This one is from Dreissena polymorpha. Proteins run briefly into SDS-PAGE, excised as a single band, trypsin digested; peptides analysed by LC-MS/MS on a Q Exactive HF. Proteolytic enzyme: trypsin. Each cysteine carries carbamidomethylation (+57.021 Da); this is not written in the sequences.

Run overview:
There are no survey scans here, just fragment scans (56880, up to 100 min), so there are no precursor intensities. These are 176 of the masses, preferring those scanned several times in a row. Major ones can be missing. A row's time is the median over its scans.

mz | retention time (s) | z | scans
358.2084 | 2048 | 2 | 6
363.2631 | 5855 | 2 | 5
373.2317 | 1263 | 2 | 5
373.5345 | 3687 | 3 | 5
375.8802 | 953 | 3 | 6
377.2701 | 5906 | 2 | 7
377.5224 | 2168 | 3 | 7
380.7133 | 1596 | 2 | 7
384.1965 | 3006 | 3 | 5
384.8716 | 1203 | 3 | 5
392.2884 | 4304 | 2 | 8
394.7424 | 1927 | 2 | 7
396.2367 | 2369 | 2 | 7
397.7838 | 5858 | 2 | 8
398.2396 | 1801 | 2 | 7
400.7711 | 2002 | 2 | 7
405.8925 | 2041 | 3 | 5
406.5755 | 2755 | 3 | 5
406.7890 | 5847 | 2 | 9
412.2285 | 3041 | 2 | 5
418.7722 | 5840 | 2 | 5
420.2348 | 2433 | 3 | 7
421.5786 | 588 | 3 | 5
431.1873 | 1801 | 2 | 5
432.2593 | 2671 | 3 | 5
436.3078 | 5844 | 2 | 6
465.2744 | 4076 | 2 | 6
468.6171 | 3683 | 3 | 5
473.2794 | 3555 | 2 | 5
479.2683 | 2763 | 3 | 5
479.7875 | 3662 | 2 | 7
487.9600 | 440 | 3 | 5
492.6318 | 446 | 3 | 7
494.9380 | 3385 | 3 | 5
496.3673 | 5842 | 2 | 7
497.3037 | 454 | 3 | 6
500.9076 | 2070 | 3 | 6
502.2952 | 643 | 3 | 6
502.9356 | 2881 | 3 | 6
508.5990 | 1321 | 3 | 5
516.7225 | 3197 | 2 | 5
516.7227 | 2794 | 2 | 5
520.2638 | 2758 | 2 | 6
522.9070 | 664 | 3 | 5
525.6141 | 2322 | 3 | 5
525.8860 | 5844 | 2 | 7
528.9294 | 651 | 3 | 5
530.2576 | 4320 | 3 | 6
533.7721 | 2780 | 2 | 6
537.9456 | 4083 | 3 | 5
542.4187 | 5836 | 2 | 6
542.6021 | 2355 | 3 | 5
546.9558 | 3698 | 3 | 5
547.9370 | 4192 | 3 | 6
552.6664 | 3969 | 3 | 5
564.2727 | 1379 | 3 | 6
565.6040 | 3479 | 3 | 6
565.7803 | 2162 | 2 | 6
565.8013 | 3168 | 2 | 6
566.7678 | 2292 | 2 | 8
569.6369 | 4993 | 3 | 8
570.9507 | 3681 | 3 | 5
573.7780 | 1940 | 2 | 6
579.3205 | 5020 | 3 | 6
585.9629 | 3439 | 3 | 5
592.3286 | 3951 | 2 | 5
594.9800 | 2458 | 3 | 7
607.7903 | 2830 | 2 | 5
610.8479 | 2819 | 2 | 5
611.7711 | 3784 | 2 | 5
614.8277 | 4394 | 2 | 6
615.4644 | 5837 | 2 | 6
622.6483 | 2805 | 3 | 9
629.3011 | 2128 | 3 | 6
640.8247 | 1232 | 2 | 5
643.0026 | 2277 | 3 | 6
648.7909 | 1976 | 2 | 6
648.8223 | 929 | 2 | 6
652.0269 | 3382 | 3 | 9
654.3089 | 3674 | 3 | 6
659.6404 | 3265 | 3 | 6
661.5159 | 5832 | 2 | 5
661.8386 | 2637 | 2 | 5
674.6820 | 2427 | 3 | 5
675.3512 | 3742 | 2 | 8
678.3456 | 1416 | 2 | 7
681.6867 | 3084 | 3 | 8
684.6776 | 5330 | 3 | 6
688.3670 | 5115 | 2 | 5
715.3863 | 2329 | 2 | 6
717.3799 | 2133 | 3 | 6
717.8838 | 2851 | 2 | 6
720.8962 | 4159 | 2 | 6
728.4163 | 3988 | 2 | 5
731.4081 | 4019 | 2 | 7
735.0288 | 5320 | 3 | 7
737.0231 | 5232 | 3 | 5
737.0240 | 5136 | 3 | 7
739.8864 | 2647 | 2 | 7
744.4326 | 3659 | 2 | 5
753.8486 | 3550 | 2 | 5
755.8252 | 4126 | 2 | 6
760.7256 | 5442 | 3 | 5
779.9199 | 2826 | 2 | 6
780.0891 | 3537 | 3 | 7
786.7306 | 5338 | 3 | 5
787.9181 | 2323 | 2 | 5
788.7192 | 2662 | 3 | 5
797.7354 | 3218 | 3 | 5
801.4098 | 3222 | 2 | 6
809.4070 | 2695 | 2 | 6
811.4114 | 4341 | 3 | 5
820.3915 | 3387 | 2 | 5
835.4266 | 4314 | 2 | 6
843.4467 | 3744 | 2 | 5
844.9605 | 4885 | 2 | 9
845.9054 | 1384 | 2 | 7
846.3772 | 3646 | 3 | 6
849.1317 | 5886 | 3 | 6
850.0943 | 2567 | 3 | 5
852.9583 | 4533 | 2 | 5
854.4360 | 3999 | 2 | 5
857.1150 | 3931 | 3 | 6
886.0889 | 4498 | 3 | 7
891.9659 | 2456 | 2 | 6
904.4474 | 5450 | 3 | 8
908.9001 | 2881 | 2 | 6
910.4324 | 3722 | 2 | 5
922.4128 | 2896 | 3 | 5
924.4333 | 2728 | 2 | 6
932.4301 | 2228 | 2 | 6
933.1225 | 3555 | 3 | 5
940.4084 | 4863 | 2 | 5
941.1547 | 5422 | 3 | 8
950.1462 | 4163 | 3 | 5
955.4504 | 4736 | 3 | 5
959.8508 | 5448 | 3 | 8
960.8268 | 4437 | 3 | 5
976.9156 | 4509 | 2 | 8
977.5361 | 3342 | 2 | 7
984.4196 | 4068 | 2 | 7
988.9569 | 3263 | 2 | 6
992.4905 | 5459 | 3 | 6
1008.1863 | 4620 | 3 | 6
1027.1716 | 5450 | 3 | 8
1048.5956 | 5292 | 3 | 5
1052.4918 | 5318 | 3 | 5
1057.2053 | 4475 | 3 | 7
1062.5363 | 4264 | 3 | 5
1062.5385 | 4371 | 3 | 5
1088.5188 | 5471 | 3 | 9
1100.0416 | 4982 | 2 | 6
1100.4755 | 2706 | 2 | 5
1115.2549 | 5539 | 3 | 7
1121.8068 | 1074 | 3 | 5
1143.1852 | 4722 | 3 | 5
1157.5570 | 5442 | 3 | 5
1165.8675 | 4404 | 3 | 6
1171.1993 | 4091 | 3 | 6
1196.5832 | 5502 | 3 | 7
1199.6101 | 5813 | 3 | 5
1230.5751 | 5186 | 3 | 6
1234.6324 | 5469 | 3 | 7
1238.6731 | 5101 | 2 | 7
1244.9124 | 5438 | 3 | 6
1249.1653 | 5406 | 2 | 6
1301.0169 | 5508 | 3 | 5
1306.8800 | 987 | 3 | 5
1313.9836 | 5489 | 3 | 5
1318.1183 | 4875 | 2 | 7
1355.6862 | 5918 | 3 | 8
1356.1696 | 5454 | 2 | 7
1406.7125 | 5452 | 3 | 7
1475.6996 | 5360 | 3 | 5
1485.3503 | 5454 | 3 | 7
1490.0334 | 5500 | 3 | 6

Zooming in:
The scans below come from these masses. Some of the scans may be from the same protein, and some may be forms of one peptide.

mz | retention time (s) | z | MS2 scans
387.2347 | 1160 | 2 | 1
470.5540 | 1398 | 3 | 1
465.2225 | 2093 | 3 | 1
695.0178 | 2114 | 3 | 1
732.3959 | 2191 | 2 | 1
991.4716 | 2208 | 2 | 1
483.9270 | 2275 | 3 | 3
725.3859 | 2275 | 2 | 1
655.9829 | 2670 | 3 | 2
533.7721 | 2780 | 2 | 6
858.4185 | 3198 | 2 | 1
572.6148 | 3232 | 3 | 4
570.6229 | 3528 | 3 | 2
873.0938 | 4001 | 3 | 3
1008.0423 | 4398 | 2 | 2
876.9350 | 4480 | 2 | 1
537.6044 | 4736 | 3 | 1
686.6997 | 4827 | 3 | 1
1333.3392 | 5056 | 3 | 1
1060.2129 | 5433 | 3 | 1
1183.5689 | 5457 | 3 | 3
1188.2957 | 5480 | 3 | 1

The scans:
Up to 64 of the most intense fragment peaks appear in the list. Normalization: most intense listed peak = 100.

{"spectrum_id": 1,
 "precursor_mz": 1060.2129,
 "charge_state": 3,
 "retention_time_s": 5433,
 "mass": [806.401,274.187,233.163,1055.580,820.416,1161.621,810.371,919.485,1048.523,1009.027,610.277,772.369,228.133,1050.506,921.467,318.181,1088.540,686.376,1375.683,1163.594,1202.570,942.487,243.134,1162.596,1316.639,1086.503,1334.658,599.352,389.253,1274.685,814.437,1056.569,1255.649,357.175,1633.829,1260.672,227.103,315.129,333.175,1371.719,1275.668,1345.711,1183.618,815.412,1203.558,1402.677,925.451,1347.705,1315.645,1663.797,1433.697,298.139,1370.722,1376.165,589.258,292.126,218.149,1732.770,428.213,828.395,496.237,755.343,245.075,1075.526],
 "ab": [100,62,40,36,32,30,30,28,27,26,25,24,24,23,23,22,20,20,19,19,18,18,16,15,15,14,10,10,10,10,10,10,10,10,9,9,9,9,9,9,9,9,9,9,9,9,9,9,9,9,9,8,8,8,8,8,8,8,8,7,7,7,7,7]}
Candidate peptides: {"DELKSEISGNFLNLCLALLEIPVNYDAK": "probable"}
What each peak is:
  218.149 y2
  245.075 b2
  333.175 y3
  496.237 y4
  589.258 int. PVNYD
  610.277 y5
  806.401 y7
  815.412 b7
  919.485 y8
  1048.523 y9
  1161.621 y10
  1202.570 b11-18
  1203.558 b11-17
  1274.685 y11
  1315.645 b12-18
  1316.639 b12-17

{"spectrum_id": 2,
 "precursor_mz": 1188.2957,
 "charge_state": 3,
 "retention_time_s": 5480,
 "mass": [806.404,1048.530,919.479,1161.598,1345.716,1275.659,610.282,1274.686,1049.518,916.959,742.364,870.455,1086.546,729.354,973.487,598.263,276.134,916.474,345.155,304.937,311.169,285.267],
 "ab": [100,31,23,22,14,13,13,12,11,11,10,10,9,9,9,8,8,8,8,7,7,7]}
Against scan 1, this peptide measures about 384.25 Da heavier. The peaks in common include scan 1's y5, y7, y8, y9, y10 and y11.
Candidate peptides: {"DLRDELKSEISGNFLNLCLALLEIPVNYDAK": "probable"}
What each peak is:
  311.169 int. PVN
  345.155 int. CLA
  610.282 y5
  729.354 b13^2
  742.364 b6
  806.404 y7
  870.455 b7
  916.474 b16^2
  919.479 y8
  1048.530 y9
  1086.546 b9
  1161.598 y10
  1274.686 y11
  1345.716 y12

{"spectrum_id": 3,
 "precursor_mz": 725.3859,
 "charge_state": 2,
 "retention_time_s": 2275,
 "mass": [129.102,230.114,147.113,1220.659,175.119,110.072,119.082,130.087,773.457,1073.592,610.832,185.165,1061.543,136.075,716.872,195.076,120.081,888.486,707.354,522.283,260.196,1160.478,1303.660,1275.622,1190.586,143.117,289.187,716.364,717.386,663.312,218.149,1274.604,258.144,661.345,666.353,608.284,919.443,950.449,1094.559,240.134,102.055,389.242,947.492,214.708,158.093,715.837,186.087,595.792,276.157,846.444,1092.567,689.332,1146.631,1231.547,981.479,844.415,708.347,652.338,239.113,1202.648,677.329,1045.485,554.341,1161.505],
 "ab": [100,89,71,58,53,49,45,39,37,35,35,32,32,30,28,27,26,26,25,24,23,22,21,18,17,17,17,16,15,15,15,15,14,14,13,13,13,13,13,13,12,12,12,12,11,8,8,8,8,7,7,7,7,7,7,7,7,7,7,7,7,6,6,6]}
Candidate peptides: {"TQFGKDLRDELK": "confident"}
What each peak is:
  102.055 imm(E)
  120.081 imm(F)
  129.102 y1-18
  130.087 y1-17
  147.113 y1
  230.114 b2
  260.196 y2
  389.242 y3
  595.792 b10^2
  610.832 y10^2
  652.338 b11^2
  666.353 y11-17^2
  677.329 b6
  716.872 parent-17^2
  773.457 y6
  888.486 y7
  1061.543 b9
  1073.592 y9
  1190.586 b10
  1202.648 y10-18
  1220.659 y10
  1303.660 b11

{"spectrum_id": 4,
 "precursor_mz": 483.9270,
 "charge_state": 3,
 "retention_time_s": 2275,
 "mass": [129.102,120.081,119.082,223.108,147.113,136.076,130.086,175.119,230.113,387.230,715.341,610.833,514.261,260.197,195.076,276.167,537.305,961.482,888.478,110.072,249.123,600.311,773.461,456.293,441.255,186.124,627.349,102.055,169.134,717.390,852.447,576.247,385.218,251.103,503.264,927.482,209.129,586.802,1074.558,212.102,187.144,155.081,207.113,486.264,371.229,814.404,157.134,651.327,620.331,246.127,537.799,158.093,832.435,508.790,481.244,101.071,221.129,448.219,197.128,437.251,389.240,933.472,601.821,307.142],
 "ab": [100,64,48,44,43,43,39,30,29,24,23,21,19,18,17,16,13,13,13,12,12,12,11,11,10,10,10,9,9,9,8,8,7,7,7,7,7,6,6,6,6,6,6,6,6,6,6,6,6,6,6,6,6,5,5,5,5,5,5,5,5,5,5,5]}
Same neutral mass as scan 3, in a different charge state and at about the same time. The peaks in common include scan 3's b2, y1, y2, y3, y7 and y10^2.
Candidate peptides: {"TQFGKDLRDELK": "confident"}
What each peak is:
  101.071 imm(Q)
  102.055 imm(E)
  120.081 imm(F)
  129.102 y1-18
  130.086 y1-17
  147.113 y1
  212.102 b2-18
  230.113 b2
  260.197 y2
  371.229 y3-18
  385.218 int. DLR
  387.230 y6^2
  389.240 y3
  448.219 int. FGKD
  508.790 y8^2
  514.261 int. LRDE
  537.305 y9^2
  610.833 y10^2
  888.478 y7

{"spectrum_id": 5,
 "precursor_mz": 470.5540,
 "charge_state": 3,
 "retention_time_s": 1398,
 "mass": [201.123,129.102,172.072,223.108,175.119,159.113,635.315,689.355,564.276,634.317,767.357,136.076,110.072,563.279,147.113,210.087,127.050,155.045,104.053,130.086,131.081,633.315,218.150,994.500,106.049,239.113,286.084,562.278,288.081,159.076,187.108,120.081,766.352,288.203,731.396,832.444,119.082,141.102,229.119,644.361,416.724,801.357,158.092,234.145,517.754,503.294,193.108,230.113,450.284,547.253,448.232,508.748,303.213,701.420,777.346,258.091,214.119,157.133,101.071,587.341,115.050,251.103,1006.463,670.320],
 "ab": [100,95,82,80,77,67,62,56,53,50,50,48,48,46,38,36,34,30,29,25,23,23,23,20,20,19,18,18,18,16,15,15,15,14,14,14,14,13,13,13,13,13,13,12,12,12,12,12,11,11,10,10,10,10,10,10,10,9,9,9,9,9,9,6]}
Candidate peptides: {"DIM(+15.99)SDTSGHFKR": "confident"}
What each peak is:
  104.053 imm(M)
  110.072 imm(H)
  120.081 imm(F)
  158.092 y1-17
  175.119 y1
  201.123 a2
  229.119 b2
  303.213 y2
  416.724 y7^2
  450.284 y3
  508.748 y9-18^2
  517.754 y9^2
  587.341 y4
  644.361 y5
  731.396 y6
  832.444 y7

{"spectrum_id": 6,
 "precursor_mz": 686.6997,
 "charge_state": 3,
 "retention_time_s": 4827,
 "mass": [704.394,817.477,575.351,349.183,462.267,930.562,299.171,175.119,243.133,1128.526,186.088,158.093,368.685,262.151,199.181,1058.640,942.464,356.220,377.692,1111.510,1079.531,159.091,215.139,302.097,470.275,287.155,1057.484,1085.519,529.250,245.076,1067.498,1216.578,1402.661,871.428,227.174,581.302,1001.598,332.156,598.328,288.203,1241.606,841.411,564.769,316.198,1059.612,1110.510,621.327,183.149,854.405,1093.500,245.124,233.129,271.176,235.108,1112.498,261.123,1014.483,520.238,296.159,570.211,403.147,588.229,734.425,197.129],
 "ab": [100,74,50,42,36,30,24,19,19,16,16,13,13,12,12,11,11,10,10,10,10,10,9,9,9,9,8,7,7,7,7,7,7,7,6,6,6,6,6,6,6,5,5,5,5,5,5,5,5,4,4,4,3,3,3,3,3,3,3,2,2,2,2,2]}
Candidate peptides: {"NAIK(+43.01)GAGTDEGALIEILSSR": "probable"}
What each peak is:
  158.093 a2
  175.119 y1
  186.088 b2
  199.181 int. LI-28
  215.139 int. IE-28
  227.174 int. LI
  243.133 int. IE
  245.076 int. DE
  245.124 y2-17
  262.151 y2
  271.176 a3
  299.171 b3
  302.097 int. DEG
  332.156 y3-17
  349.183 y3
  356.220 int. LIE
  403.147 int. GTDE
  462.267 y4
  470.275 b4
  529.250 b11^2
  564.769 b12^2
  575.351 y5
  581.302 b6-17
  598.328 b6
  704.394 y6
  817.477 y7
  854.405 b9-17
  871.428 b9
  930.562 y8
  1001.598 y9
  1057.484 b11
  1110.510 b12-18
  1111.510 b12-17
  1128.526 b12
  1241.606 b13

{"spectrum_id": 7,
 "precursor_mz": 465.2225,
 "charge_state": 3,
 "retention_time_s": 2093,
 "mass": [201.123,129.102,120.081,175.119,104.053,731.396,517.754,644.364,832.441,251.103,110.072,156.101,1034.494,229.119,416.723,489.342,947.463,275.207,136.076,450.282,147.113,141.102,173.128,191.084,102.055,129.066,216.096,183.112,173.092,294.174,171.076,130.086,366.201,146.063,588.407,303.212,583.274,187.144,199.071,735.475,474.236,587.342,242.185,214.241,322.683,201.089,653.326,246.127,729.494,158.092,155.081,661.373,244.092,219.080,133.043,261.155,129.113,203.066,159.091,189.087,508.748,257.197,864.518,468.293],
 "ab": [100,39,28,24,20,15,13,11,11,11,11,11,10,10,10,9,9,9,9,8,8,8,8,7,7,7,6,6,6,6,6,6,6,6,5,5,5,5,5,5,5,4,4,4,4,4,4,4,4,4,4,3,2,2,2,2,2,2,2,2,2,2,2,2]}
Against scan 5, this peptide measures about 15.99 Da lighter. Shared peaks include scan 5's y2, y3, y4, y5, y6, y7, y7^2 and y9^2.
Candidate peptides: {"DIMSDTSGHFKR": "confident"}
What each peak is:
  104.053 imm(M)
  110.072 imm(H)
  120.081 imm(F)
  129.113 imm(R)
  158.092 y1-17
  171.076 int. TS-18
  175.119 y1
  189.087 int. TS
  191.084 int. MS-28
  201.123 a2
  203.066 int. SD
  219.080 int. MS
  229.119 b2
  294.174 y4^2
  303.212 y2
  322.683 y5^2
  366.201 y6^2
  416.723 y7^2
  450.282 y3
  474.236 y8^2
  508.748 y9-18^2
  517.754 y9^2
  583.274 y10^2
  587.342 y4
  644.364 y5
  731.396 y6
  832.441 y7
  947.463 y8
  1034.494 y9
Likely also present: TNAENEFVTIKK (3+, m/z 465.25): y1 147.113, b2 216.096, y2 275.207, y4 489.342, y5 588.407, y6 735.475, y7 864.518

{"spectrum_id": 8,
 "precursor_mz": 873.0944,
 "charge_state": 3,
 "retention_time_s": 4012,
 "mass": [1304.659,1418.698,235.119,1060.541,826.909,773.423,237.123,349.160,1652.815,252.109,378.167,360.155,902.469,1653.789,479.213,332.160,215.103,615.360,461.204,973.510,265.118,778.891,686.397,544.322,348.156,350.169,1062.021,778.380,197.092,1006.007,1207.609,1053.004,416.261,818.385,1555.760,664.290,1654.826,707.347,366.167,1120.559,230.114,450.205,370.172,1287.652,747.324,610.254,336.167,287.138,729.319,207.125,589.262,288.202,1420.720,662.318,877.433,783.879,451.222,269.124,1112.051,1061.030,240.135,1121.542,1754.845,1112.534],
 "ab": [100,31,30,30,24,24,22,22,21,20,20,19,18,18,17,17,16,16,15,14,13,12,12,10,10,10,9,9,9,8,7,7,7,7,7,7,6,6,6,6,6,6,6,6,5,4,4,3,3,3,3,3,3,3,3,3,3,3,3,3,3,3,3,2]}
Candidate peptides: {"(+42.01)-ATYTQGTVTPHNPFSAESAAQQLR": "confident"}
What each peak is:
  197.092 b2-18
  207.125 int. PH-28
  215.103 b2
  230.114 int. TQ
  235.119 int. PH
  237.123 int. TY-28
  252.109 int. HN
  265.118 int. TY
  288.202 y2
  332.160 int. PFS
  336.167 int. TPH
  348.156 int. TYT-18
  349.160 int. PHN
  350.169 a3
  360.155 b3-18
  366.167 int. TYT
  378.167 b3
  416.261 y3
  451.222 a4
  461.204 b4-18
  479.213 b4
  544.322 y4
  589.262 b5-18
  615.360 y5
  664.290 b6
  686.397 y6
  747.324 b7-18
  773.423 y7
  778.380 y14^2
  818.385 y15-17^2
  826.909 y15^2
  877.433 y16^2
  902.469 y8
  973.510 y9
  1006.007 y19^2
  1060.541 y10
  1061.030 y20-18^2
  1112.051 y21-17^2
  1120.559 y21^2
  1207.609 y11
  1304.659 y12
  1418.698 y13
  1555.760 y14
  1652.815 y15

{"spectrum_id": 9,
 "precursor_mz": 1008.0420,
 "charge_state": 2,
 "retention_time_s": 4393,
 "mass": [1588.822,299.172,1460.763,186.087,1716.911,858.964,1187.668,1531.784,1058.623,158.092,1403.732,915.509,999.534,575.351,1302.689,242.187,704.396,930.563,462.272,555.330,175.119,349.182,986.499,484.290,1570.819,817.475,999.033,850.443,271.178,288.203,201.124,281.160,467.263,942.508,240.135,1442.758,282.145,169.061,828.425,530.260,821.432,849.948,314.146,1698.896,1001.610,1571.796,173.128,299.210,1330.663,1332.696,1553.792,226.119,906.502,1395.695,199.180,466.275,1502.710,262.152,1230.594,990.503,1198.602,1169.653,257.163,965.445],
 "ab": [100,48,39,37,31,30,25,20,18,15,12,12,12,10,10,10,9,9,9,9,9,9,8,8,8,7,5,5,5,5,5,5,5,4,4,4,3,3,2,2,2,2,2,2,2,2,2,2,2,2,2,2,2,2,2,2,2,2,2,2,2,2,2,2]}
Against scan 6, this peptide measures about 43.01 Da lighter. The peaks in common include scan 6's y2, y3, y4, y5, y6, y7, y8 and y9. Moved by the same mass: that scan's b6 to 555.330, b9 to 828.425, b13 to 1198.602.
Candidate peptides: {"NAIKGAGTDEGALIEILSSR": "confident"}
What each peak is:
  158.092 a2
  169.061 b2-17
  173.128 int. LS-28
  175.119 y1
  186.087 b2
  201.124 int. LS
  242.187 int. IK
  257.163 int. KGA
  262.152 y2
  271.178 a3
  281.160 b3-18
  282.145 b3-17
  299.172 b3
  299.210 int. IKG
  349.182 y3
  462.272 y4
  466.275 b5-18
  467.263 b5-17
  484.290 b5
  555.330 b6
  575.351 y5
  704.396 y6
  817.475 y7
  828.425 b9
  849.948 y17-18^2
  850.443 y17-17^2
  858.964 y17^2
  906.502 y18-18^2
  915.509 y18^2
  930.563 y8
  942.508 y19-17^2
  999.033 parent-18^2
  999.534 parent-17^2
  1001.610 y9
  1058.623 y10
  1169.653 y11-18
  1187.668 y11
  1198.602 b13
  1302.689 y12
  1403.732 y13
  1442.758 y14-18
  1460.763 y14
  1531.784 y15
  1570.819 y16-18
  1571.796 y16-17
  1588.822 y16
  1698.896 y17-18
  1716.911 y17

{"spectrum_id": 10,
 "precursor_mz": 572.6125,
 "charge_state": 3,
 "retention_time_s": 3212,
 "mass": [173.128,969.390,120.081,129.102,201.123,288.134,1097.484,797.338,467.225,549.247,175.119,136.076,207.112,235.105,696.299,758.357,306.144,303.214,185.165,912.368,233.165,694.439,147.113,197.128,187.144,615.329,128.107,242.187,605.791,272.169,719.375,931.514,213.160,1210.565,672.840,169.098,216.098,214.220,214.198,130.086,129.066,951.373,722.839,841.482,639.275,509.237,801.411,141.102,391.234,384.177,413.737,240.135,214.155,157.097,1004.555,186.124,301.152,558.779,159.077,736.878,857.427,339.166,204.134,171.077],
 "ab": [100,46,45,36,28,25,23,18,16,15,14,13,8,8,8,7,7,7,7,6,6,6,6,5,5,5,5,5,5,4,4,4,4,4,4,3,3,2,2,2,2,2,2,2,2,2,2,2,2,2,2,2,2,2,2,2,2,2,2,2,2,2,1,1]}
Candidate peptides: {"SLASFIKGDTGGDYER": "confident"}
What each peak is:
  120.081 imm(F)
  136.076 imm(Y)
  159.077 int. AS
  173.128 a2
  175.119 y1
  186.124 int. KG
  201.123 b2
  207.112 int. SF-28
  216.098 int. TGG
  235.105 int. SF
  242.187 int. IK
  288.134 int. ASF-18
  301.152 int. KGD
  306.144 int. ASF
  467.225 y3
  549.247 y10^2
  605.791 y11^2
  639.275 y5
  696.299 y6
  722.839 y13^2
  758.357 y14^2
  797.338 y7
  912.368 y8
  951.373 y9-18
  969.390 y9
  1097.484 y10
  1210.565 y11

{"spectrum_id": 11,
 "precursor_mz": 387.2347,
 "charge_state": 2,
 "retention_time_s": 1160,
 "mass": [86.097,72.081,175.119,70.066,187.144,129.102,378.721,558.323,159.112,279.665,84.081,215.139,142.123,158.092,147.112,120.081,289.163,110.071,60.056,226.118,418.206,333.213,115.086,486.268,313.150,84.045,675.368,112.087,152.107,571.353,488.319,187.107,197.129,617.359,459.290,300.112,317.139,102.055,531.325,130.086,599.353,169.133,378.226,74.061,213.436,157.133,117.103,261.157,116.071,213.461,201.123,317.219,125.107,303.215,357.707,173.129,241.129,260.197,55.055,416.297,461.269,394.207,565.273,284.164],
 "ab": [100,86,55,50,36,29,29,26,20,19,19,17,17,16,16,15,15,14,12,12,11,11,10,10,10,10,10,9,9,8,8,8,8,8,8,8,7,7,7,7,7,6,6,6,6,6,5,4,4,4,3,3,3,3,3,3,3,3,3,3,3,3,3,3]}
Candidate peptides: {"LTPQSVK picked at isotope +1": "unlikely", "KGGKDLR": "unlikely"}
What each peak is (first sequence):
  70.066 imm(P)
  72.081 imm(V)
  74.061 imm(T)
  84.045 imm(Q-17)
  84.081 imm(K-17)
  86.097 imm(L/I)
  129.102 y1-18
  130.086 y1-17
  147.112 y1
  159.112 int. SV-28
  187.107 int. SV
  187.144 a2
  197.129 b2-18
  215.139 b2
  226.118 int. PQ
  279.665 y5^2
  313.150 int. PQS
  333.213 y3
  461.269 y4
  558.323 y5

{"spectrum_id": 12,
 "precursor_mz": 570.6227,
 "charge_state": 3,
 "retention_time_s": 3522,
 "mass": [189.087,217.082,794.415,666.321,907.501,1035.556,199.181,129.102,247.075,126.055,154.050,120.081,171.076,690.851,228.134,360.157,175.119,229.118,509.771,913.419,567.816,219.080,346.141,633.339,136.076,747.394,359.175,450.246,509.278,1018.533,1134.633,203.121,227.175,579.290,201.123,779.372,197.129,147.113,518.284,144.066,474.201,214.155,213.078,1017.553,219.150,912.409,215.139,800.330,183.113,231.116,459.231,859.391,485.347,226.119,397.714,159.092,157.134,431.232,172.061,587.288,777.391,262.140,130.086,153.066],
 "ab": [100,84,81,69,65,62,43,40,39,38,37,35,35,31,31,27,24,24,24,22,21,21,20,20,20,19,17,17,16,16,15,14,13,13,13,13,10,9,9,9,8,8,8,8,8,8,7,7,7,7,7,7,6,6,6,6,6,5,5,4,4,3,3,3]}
Candidate peptides: {"SEIDMVQIKSEFQR": "confident"}
What each peak is:
  120.081 imm(F)
  175.119 y1
  189.087 a2
  201.123 int. ID-28
  203.121 int. MV-28
  217.082 b2
  219.080 int. DM-28
  228.134 int. VQ
  229.118 int. ID
  231.116 int. MV
  247.075 int. DM
  346.141 int. DMV
  359.175 int. MVQ
  360.157 int. IDM
  397.714 y6^2
  450.246 y3
  459.231 int. IDMV
  474.201 int. DMVQ
  509.278 y8-18^2
  509.771 y8-17^2
  518.284 y8^2
  567.816 y9^2
  579.290 y4
  633.339 y10^2
  666.321 y5
  690.851 y11^2
  747.394 y12^2
  777.391 y6-17
  794.415 y6
  907.501 y7
  1017.553 y8-18
  1018.533 y8-17
  1035.556 y8
  1134.633 y9

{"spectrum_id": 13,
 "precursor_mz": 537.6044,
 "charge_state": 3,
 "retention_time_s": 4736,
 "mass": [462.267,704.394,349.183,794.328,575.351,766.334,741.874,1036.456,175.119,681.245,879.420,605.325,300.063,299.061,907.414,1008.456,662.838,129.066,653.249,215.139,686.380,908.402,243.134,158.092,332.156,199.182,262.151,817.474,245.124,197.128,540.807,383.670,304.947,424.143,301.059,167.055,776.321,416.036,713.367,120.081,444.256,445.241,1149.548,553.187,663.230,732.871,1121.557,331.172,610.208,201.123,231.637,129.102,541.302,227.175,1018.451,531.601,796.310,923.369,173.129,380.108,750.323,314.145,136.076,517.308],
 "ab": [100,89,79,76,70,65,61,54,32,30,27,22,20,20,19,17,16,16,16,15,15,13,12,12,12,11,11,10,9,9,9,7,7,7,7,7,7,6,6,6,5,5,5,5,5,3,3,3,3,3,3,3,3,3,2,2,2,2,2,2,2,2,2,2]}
Against scan 9, this peptide measures about 404.28 Da lighter. The peaks in common include scan 9's y1, y2, y3, y4, y5, y6 and y7. Moved by the same mass, divided by the ion's charge: scan 9's b13 to 794.328 (b9 here), y18^2 to 713.367 (y13^2 here).
Candidate peptides: {"GAGTDEGALIEILSSR with a sodium ion in place of a proton (+21.982 Da); the site is not settled": "probable"}
What each peak is:
  129.066 b2
  158.092 a3
  173.129 int. LS-28
  175.119 y1
  199.182 int. LI-28
  201.123 int. LS
  215.139 int. IE-28
  227.175 int. LI
  231.637 y4^2
  243.134 int. IE
  245.124 y2-17
  262.151 y2
  331.172 y3-18
  332.156 y3-17
  349.183 y3
  444.256 y4-18
  445.241 y4-17
  462.267 y4
  531.601 parent-18^3
  553.187 b6
  575.351 y5
  605.325 y11^2
  610.208 b7
  653.249 a8
  662.838 y12^2
  663.230 b8-18
  681.245 b8
  686.380 y6-18
  704.394 y6
  713.367 y13^2
  732.871 y14-18^2
  741.874 y14^2
  766.334 a9
  776.321 b9-18
  794.328 b9
  817.474 y7
  879.420 a10
  907.414 b10
  1008.456 a11
  1018.451 b11-18
  1036.456 b11
  1149.548 b12

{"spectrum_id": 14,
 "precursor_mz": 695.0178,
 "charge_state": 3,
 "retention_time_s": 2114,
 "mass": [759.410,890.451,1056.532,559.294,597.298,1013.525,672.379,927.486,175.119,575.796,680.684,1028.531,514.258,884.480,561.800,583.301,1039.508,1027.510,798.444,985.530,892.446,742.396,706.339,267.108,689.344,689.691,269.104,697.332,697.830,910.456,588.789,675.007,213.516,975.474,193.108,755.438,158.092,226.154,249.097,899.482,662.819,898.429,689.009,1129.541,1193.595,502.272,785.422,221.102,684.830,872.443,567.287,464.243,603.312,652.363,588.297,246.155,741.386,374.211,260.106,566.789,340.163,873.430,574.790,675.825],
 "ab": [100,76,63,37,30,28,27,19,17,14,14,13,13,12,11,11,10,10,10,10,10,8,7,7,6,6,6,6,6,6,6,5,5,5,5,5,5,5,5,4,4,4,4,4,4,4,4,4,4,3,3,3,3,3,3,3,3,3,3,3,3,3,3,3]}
Candidate peptides: no confident match

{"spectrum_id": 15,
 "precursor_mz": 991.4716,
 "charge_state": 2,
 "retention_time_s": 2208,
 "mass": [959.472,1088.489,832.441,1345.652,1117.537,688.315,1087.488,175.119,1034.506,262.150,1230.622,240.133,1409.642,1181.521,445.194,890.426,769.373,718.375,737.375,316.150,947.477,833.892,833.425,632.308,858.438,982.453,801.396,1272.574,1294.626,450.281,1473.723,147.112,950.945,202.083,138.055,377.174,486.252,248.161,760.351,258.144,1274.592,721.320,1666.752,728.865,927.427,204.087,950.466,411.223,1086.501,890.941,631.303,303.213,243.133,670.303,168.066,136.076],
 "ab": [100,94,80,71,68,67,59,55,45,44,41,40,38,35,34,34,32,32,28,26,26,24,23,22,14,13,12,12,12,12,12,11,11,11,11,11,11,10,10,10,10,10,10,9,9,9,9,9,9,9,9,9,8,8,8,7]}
Compared with scan 5, the neutral mass is about 572.29 Da heavier. Shared peaks include scan 5's y1, y2, y3 and y7. Moved by the same mass: that scan's b2 to 801.396 (b7 here).
Candidate peptides: {"SDIEKDIM(+15.99)SDTSGHFKR": "confident"}
What each peak is:
  175.119 y1
  303.213 y2
  316.150 b3
  445.194 b4
  450.281 y3
  486.252 int. DIEK
  670.303 b6-18
  688.315 b6
  737.375 y13-64^2
  769.373 y13^2
  801.396 b7
  832.441 y7
  833.892 y14^2
  858.438 y15-64^2
  890.426 y15^2
  947.477 y8
  959.472 parent-64^2
  982.453 parent-18^2
  1034.506 y9
  1117.537 y10-64
  1181.521 y10
  1230.622 y11-64
  1294.626 y11
  1345.652 y12-64
  1409.642 y12

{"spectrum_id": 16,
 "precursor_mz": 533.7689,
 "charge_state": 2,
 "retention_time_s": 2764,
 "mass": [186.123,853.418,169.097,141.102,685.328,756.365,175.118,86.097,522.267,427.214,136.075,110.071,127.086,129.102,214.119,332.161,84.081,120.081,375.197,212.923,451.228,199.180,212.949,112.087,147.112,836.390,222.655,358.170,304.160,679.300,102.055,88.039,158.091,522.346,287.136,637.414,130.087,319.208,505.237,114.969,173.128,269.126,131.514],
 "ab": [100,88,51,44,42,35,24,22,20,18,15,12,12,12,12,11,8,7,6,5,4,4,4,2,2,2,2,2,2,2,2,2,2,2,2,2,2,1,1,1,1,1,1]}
Candidate peptides: {"NVPAYFAER": "confident"}
What each peak is:
  102.055 imm(E)
  112.087 imm(R-17)
  120.081 imm(F)
  136.075 imm(Y)
  141.102 int. PA-28
  158.091 y1-17
  169.097 int. PA
  175.118 y1
  186.123 a2
  214.119 b2
  287.136 y2-17
  304.160 y2
  332.161 int. PAY
  358.170 y3-17
  375.197 y3
  427.214 y7^2
  505.237 y4-17
  522.267 y4
  685.328 y5
  756.365 y6
  836.390 y7-17
  853.418 y7

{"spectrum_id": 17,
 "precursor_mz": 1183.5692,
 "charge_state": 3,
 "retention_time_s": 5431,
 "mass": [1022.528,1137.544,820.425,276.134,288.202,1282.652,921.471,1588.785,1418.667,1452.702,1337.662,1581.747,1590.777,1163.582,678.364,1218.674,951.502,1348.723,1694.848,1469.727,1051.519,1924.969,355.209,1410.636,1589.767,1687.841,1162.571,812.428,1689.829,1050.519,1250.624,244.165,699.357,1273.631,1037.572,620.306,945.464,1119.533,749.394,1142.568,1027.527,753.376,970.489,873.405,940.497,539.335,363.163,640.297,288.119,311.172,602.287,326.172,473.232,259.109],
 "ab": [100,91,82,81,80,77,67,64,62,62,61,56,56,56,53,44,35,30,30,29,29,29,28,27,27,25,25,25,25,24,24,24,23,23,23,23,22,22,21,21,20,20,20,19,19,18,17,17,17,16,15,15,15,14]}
Candidate peptides: not identified

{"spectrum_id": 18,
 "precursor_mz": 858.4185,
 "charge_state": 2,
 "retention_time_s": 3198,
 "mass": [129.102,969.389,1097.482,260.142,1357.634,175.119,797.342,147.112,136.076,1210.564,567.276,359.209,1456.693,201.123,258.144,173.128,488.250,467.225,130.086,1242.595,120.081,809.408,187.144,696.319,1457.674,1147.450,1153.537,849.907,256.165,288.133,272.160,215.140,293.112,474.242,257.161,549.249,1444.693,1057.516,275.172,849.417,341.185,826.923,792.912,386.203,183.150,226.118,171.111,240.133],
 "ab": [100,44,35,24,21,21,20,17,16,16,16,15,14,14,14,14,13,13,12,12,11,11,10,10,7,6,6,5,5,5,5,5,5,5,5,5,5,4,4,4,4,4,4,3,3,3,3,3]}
The same neutral mass as scan 10, in a different charge state and at about the same time. Recurring here: that scan's b2, y1, y3, y7, y9, y10, y10^2 and y11.
Candidate peptides: {"SLASFIKGDTGGDYER": "confident"}
What each peak is:
  120.081 imm(F)
  136.076 imm(Y)
  173.128 a2
  175.119 y1
  201.123 b2
  272.160 b3
  293.112 int. YE
  341.185 b4-18
  467.225 y3
  488.250 b5-18
  549.249 y10^2
  797.342 y7
  849.417 parent-18^2
  849.907 parent-17^2
  969.389 y9
  1097.482 y10
  1210.564 y11
  1357.634 y12

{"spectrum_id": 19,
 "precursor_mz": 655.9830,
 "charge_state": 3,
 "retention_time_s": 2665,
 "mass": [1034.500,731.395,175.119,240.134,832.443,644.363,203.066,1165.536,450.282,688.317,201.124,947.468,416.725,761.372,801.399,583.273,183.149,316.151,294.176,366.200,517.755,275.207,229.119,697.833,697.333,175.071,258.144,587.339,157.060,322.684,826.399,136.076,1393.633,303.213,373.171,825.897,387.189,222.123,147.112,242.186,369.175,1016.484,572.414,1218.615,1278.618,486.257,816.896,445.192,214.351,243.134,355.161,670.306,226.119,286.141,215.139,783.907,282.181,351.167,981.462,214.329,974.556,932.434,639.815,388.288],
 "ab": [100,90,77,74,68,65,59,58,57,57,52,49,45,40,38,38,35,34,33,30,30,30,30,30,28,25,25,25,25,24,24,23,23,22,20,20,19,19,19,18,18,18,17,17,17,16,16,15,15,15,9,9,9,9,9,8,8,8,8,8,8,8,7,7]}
Relative to scan 15, this peptide measures about 16.00 Da lighter. Shared peaks include scan 15's b6, b7, y1, y2, y3, y7, y8 and y9. Moved by the same mass, divided by the ion's charge: that scan's y10 to 1165.536, y11 to 1278.618, y12 to 1393.633, y13^2 to 761.372, y14^2 to 825.897.
Candidate peptides: {"SDIEKDIMSDTSGHFKR": "confident"}
What each peak is:
  175.071 a2
  175.119 y1
  201.124 int. DI-28
  203.066 b2
  215.139 int. IE-28
  229.119 int. DI
  240.134 int. EK-18
  243.134 int. IE
  258.144 int. EK
  294.176 y4^2
  303.213 y2
  316.151 b3
  322.684 y5^2
  355.161 int. EKD-18
  366.200 y6^2
  373.171 int. EKD
  416.725 y7^2
  445.192 b4
  450.282 y3
  486.257 int. DIEK
  517.755 y9^2
  583.273 y10^2
  587.339 y4
  639.815 y11^2
  644.363 y5
  670.306 b6-18
  688.317 b6
  697.333 y12^2
  697.833 y12^2 iso1
  731.395 y6
  761.372 y13^2
  801.399 b7
  816.896 y14-18^2
  825.897 y14^2
  826.399 y14^2 iso1
  832.443 y7
  932.434 b8
  947.468 y8
  1016.484 y9-18
  1034.500 y9
  1165.536 y10
  1278.618 y11
  1393.633 y12

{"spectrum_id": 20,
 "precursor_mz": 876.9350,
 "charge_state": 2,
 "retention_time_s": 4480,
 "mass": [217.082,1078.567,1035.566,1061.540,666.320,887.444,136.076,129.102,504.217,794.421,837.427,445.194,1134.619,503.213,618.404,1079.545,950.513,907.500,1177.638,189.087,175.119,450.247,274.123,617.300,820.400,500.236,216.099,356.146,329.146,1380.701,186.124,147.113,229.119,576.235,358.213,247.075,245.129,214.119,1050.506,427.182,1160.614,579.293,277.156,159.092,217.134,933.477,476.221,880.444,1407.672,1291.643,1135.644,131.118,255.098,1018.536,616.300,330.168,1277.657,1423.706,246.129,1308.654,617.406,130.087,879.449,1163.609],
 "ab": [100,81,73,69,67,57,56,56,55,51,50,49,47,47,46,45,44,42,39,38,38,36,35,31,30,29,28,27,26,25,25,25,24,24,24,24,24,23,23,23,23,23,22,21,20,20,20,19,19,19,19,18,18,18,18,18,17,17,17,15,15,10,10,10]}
Against scan 12, this peptide measures about 43.01 Da heavier. The peaks in common include that scan's b2, y1, y3, y4 and y5. Moved by the same mass: scan 12's y6 to 837.427, y7 to 950.513, y8 to 1078.567, y9 to 1177.638.
Candidate peptides: {"SEIDMVQIK(+43.01)SEFQR": "probable"}
What each peak is:
  175.119 y1
  189.087 a2
  217.082 b2
  330.168 b3
  427.182 b4-18
  445.194 b4
  450.247 y3
  576.235 b5
  579.293 y4
  666.320 y5
  820.400 y6-17
  837.427 y6
  933.477 y7-17
  950.513 y7
  1061.540 y8-17
  1078.567 y8
  1160.614 y9-17
  1177.638 y9
  1291.643 y10-17
  1423.706 y11

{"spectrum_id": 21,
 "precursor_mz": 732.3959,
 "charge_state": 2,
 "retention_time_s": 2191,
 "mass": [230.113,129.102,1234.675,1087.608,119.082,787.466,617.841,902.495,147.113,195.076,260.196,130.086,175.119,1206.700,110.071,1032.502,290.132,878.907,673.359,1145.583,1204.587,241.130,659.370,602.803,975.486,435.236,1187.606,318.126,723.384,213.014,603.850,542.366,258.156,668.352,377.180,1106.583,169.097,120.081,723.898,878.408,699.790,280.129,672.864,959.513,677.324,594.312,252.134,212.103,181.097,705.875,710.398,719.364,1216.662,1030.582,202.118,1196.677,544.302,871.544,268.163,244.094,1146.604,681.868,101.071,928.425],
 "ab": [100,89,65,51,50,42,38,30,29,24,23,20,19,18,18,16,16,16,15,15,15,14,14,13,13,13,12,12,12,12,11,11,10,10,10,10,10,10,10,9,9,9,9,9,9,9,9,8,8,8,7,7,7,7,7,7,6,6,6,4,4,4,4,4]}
Candidate peptides: none found

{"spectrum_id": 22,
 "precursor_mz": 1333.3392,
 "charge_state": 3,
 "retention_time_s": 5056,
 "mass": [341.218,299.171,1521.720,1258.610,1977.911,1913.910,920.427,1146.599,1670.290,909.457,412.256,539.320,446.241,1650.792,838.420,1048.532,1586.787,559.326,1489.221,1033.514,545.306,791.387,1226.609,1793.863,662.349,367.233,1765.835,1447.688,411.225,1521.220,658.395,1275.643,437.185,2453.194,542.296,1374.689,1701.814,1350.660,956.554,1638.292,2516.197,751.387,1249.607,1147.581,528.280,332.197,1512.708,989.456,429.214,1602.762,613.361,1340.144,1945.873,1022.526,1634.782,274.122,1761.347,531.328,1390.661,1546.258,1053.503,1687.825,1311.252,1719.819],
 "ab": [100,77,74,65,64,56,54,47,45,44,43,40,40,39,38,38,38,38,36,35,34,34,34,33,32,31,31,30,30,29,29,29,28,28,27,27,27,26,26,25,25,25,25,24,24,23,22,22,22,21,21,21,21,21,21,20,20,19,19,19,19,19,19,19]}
Candidate peptides: no peptide assigned

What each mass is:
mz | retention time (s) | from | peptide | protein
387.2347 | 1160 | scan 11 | LTPQSVK picked at isotope +1 (only a guess) | -
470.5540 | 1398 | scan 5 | DIM(+15.99)SDTSGHFKR | Annexin (A0A9D4HQH4)
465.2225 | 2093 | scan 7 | DIMSDTSGHFKR | Annexin (A0A9D4HQH4)
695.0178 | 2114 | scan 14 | no label | -
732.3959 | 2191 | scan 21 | no label | -
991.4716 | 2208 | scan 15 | SDIEKDIM(+15.99)SDTSGHFKR | Annexin (A0A9D4HQH4)
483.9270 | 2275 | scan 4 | TQFGKDLRDELK | Annexin (A0A9D4HQH4)
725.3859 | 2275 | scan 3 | TQFGKDLRDELK | Annexin (A0A9D4HQH4)
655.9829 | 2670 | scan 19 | SDIEKDIMSDTSGHFKR | Annexin (A0A9D4HQH4)
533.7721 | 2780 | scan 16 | NVPAYFAER | Annexin (A0A9D4HQH4)
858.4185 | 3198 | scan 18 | SLASFIKGDTGGDYER | Annexin (A0A9D4HQH4)
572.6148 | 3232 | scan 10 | SLASFIKGDTGGDYER | Annexin (A0A9D4HQH4)
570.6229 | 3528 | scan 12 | SEIDMVQIKSEFQR | Annexin (A0A9D4HQH4)
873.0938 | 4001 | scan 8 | (+42.01)-ATYTQGTVTPHNPFSAESAAQQLR | Annexin (A0A9D4HQH4)
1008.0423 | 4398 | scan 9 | NAIKGAGTDEGALIEILSSR | Annexin (A0A9D4HQH4)
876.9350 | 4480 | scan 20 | SEIDMVQIK(+43.01)SEFQR | Annexin (A0A9D4HQH4)
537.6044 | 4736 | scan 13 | GAGTDEGALIEILSSR with a sodium ion in place of a proton (+21.982 Da) (unlocalised) | Annexin (A0A9D4HQH4)
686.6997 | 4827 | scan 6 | NAIK(+43.01)GAGTDEGALIEILSSR | Annexin (A0A9D4HQH4)
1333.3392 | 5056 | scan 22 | no label | -
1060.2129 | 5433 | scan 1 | DELKSEISGNFLNLCLALLEIPVNYDAK | Annexin (A0A9D4HQH4)
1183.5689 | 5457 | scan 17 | no label | -
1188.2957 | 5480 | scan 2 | DLRDELKSEISGNFLNLCLALLEIPVNYDAK | Annexin (A0A9D4HQH4)

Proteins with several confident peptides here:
- Scans 1, 2, 3, 4, 5, 6, 7, 8, 9, 10, 12, 13, 15, 16, 18, 19 and 20: 11 peptides of Annexin (DPMN_055249, A0A9D4HQH4). These scans cover residues 2-25, 59-94, 98-117, 135-151, 246-254, 277-290 and 295-310 of its 319 residues.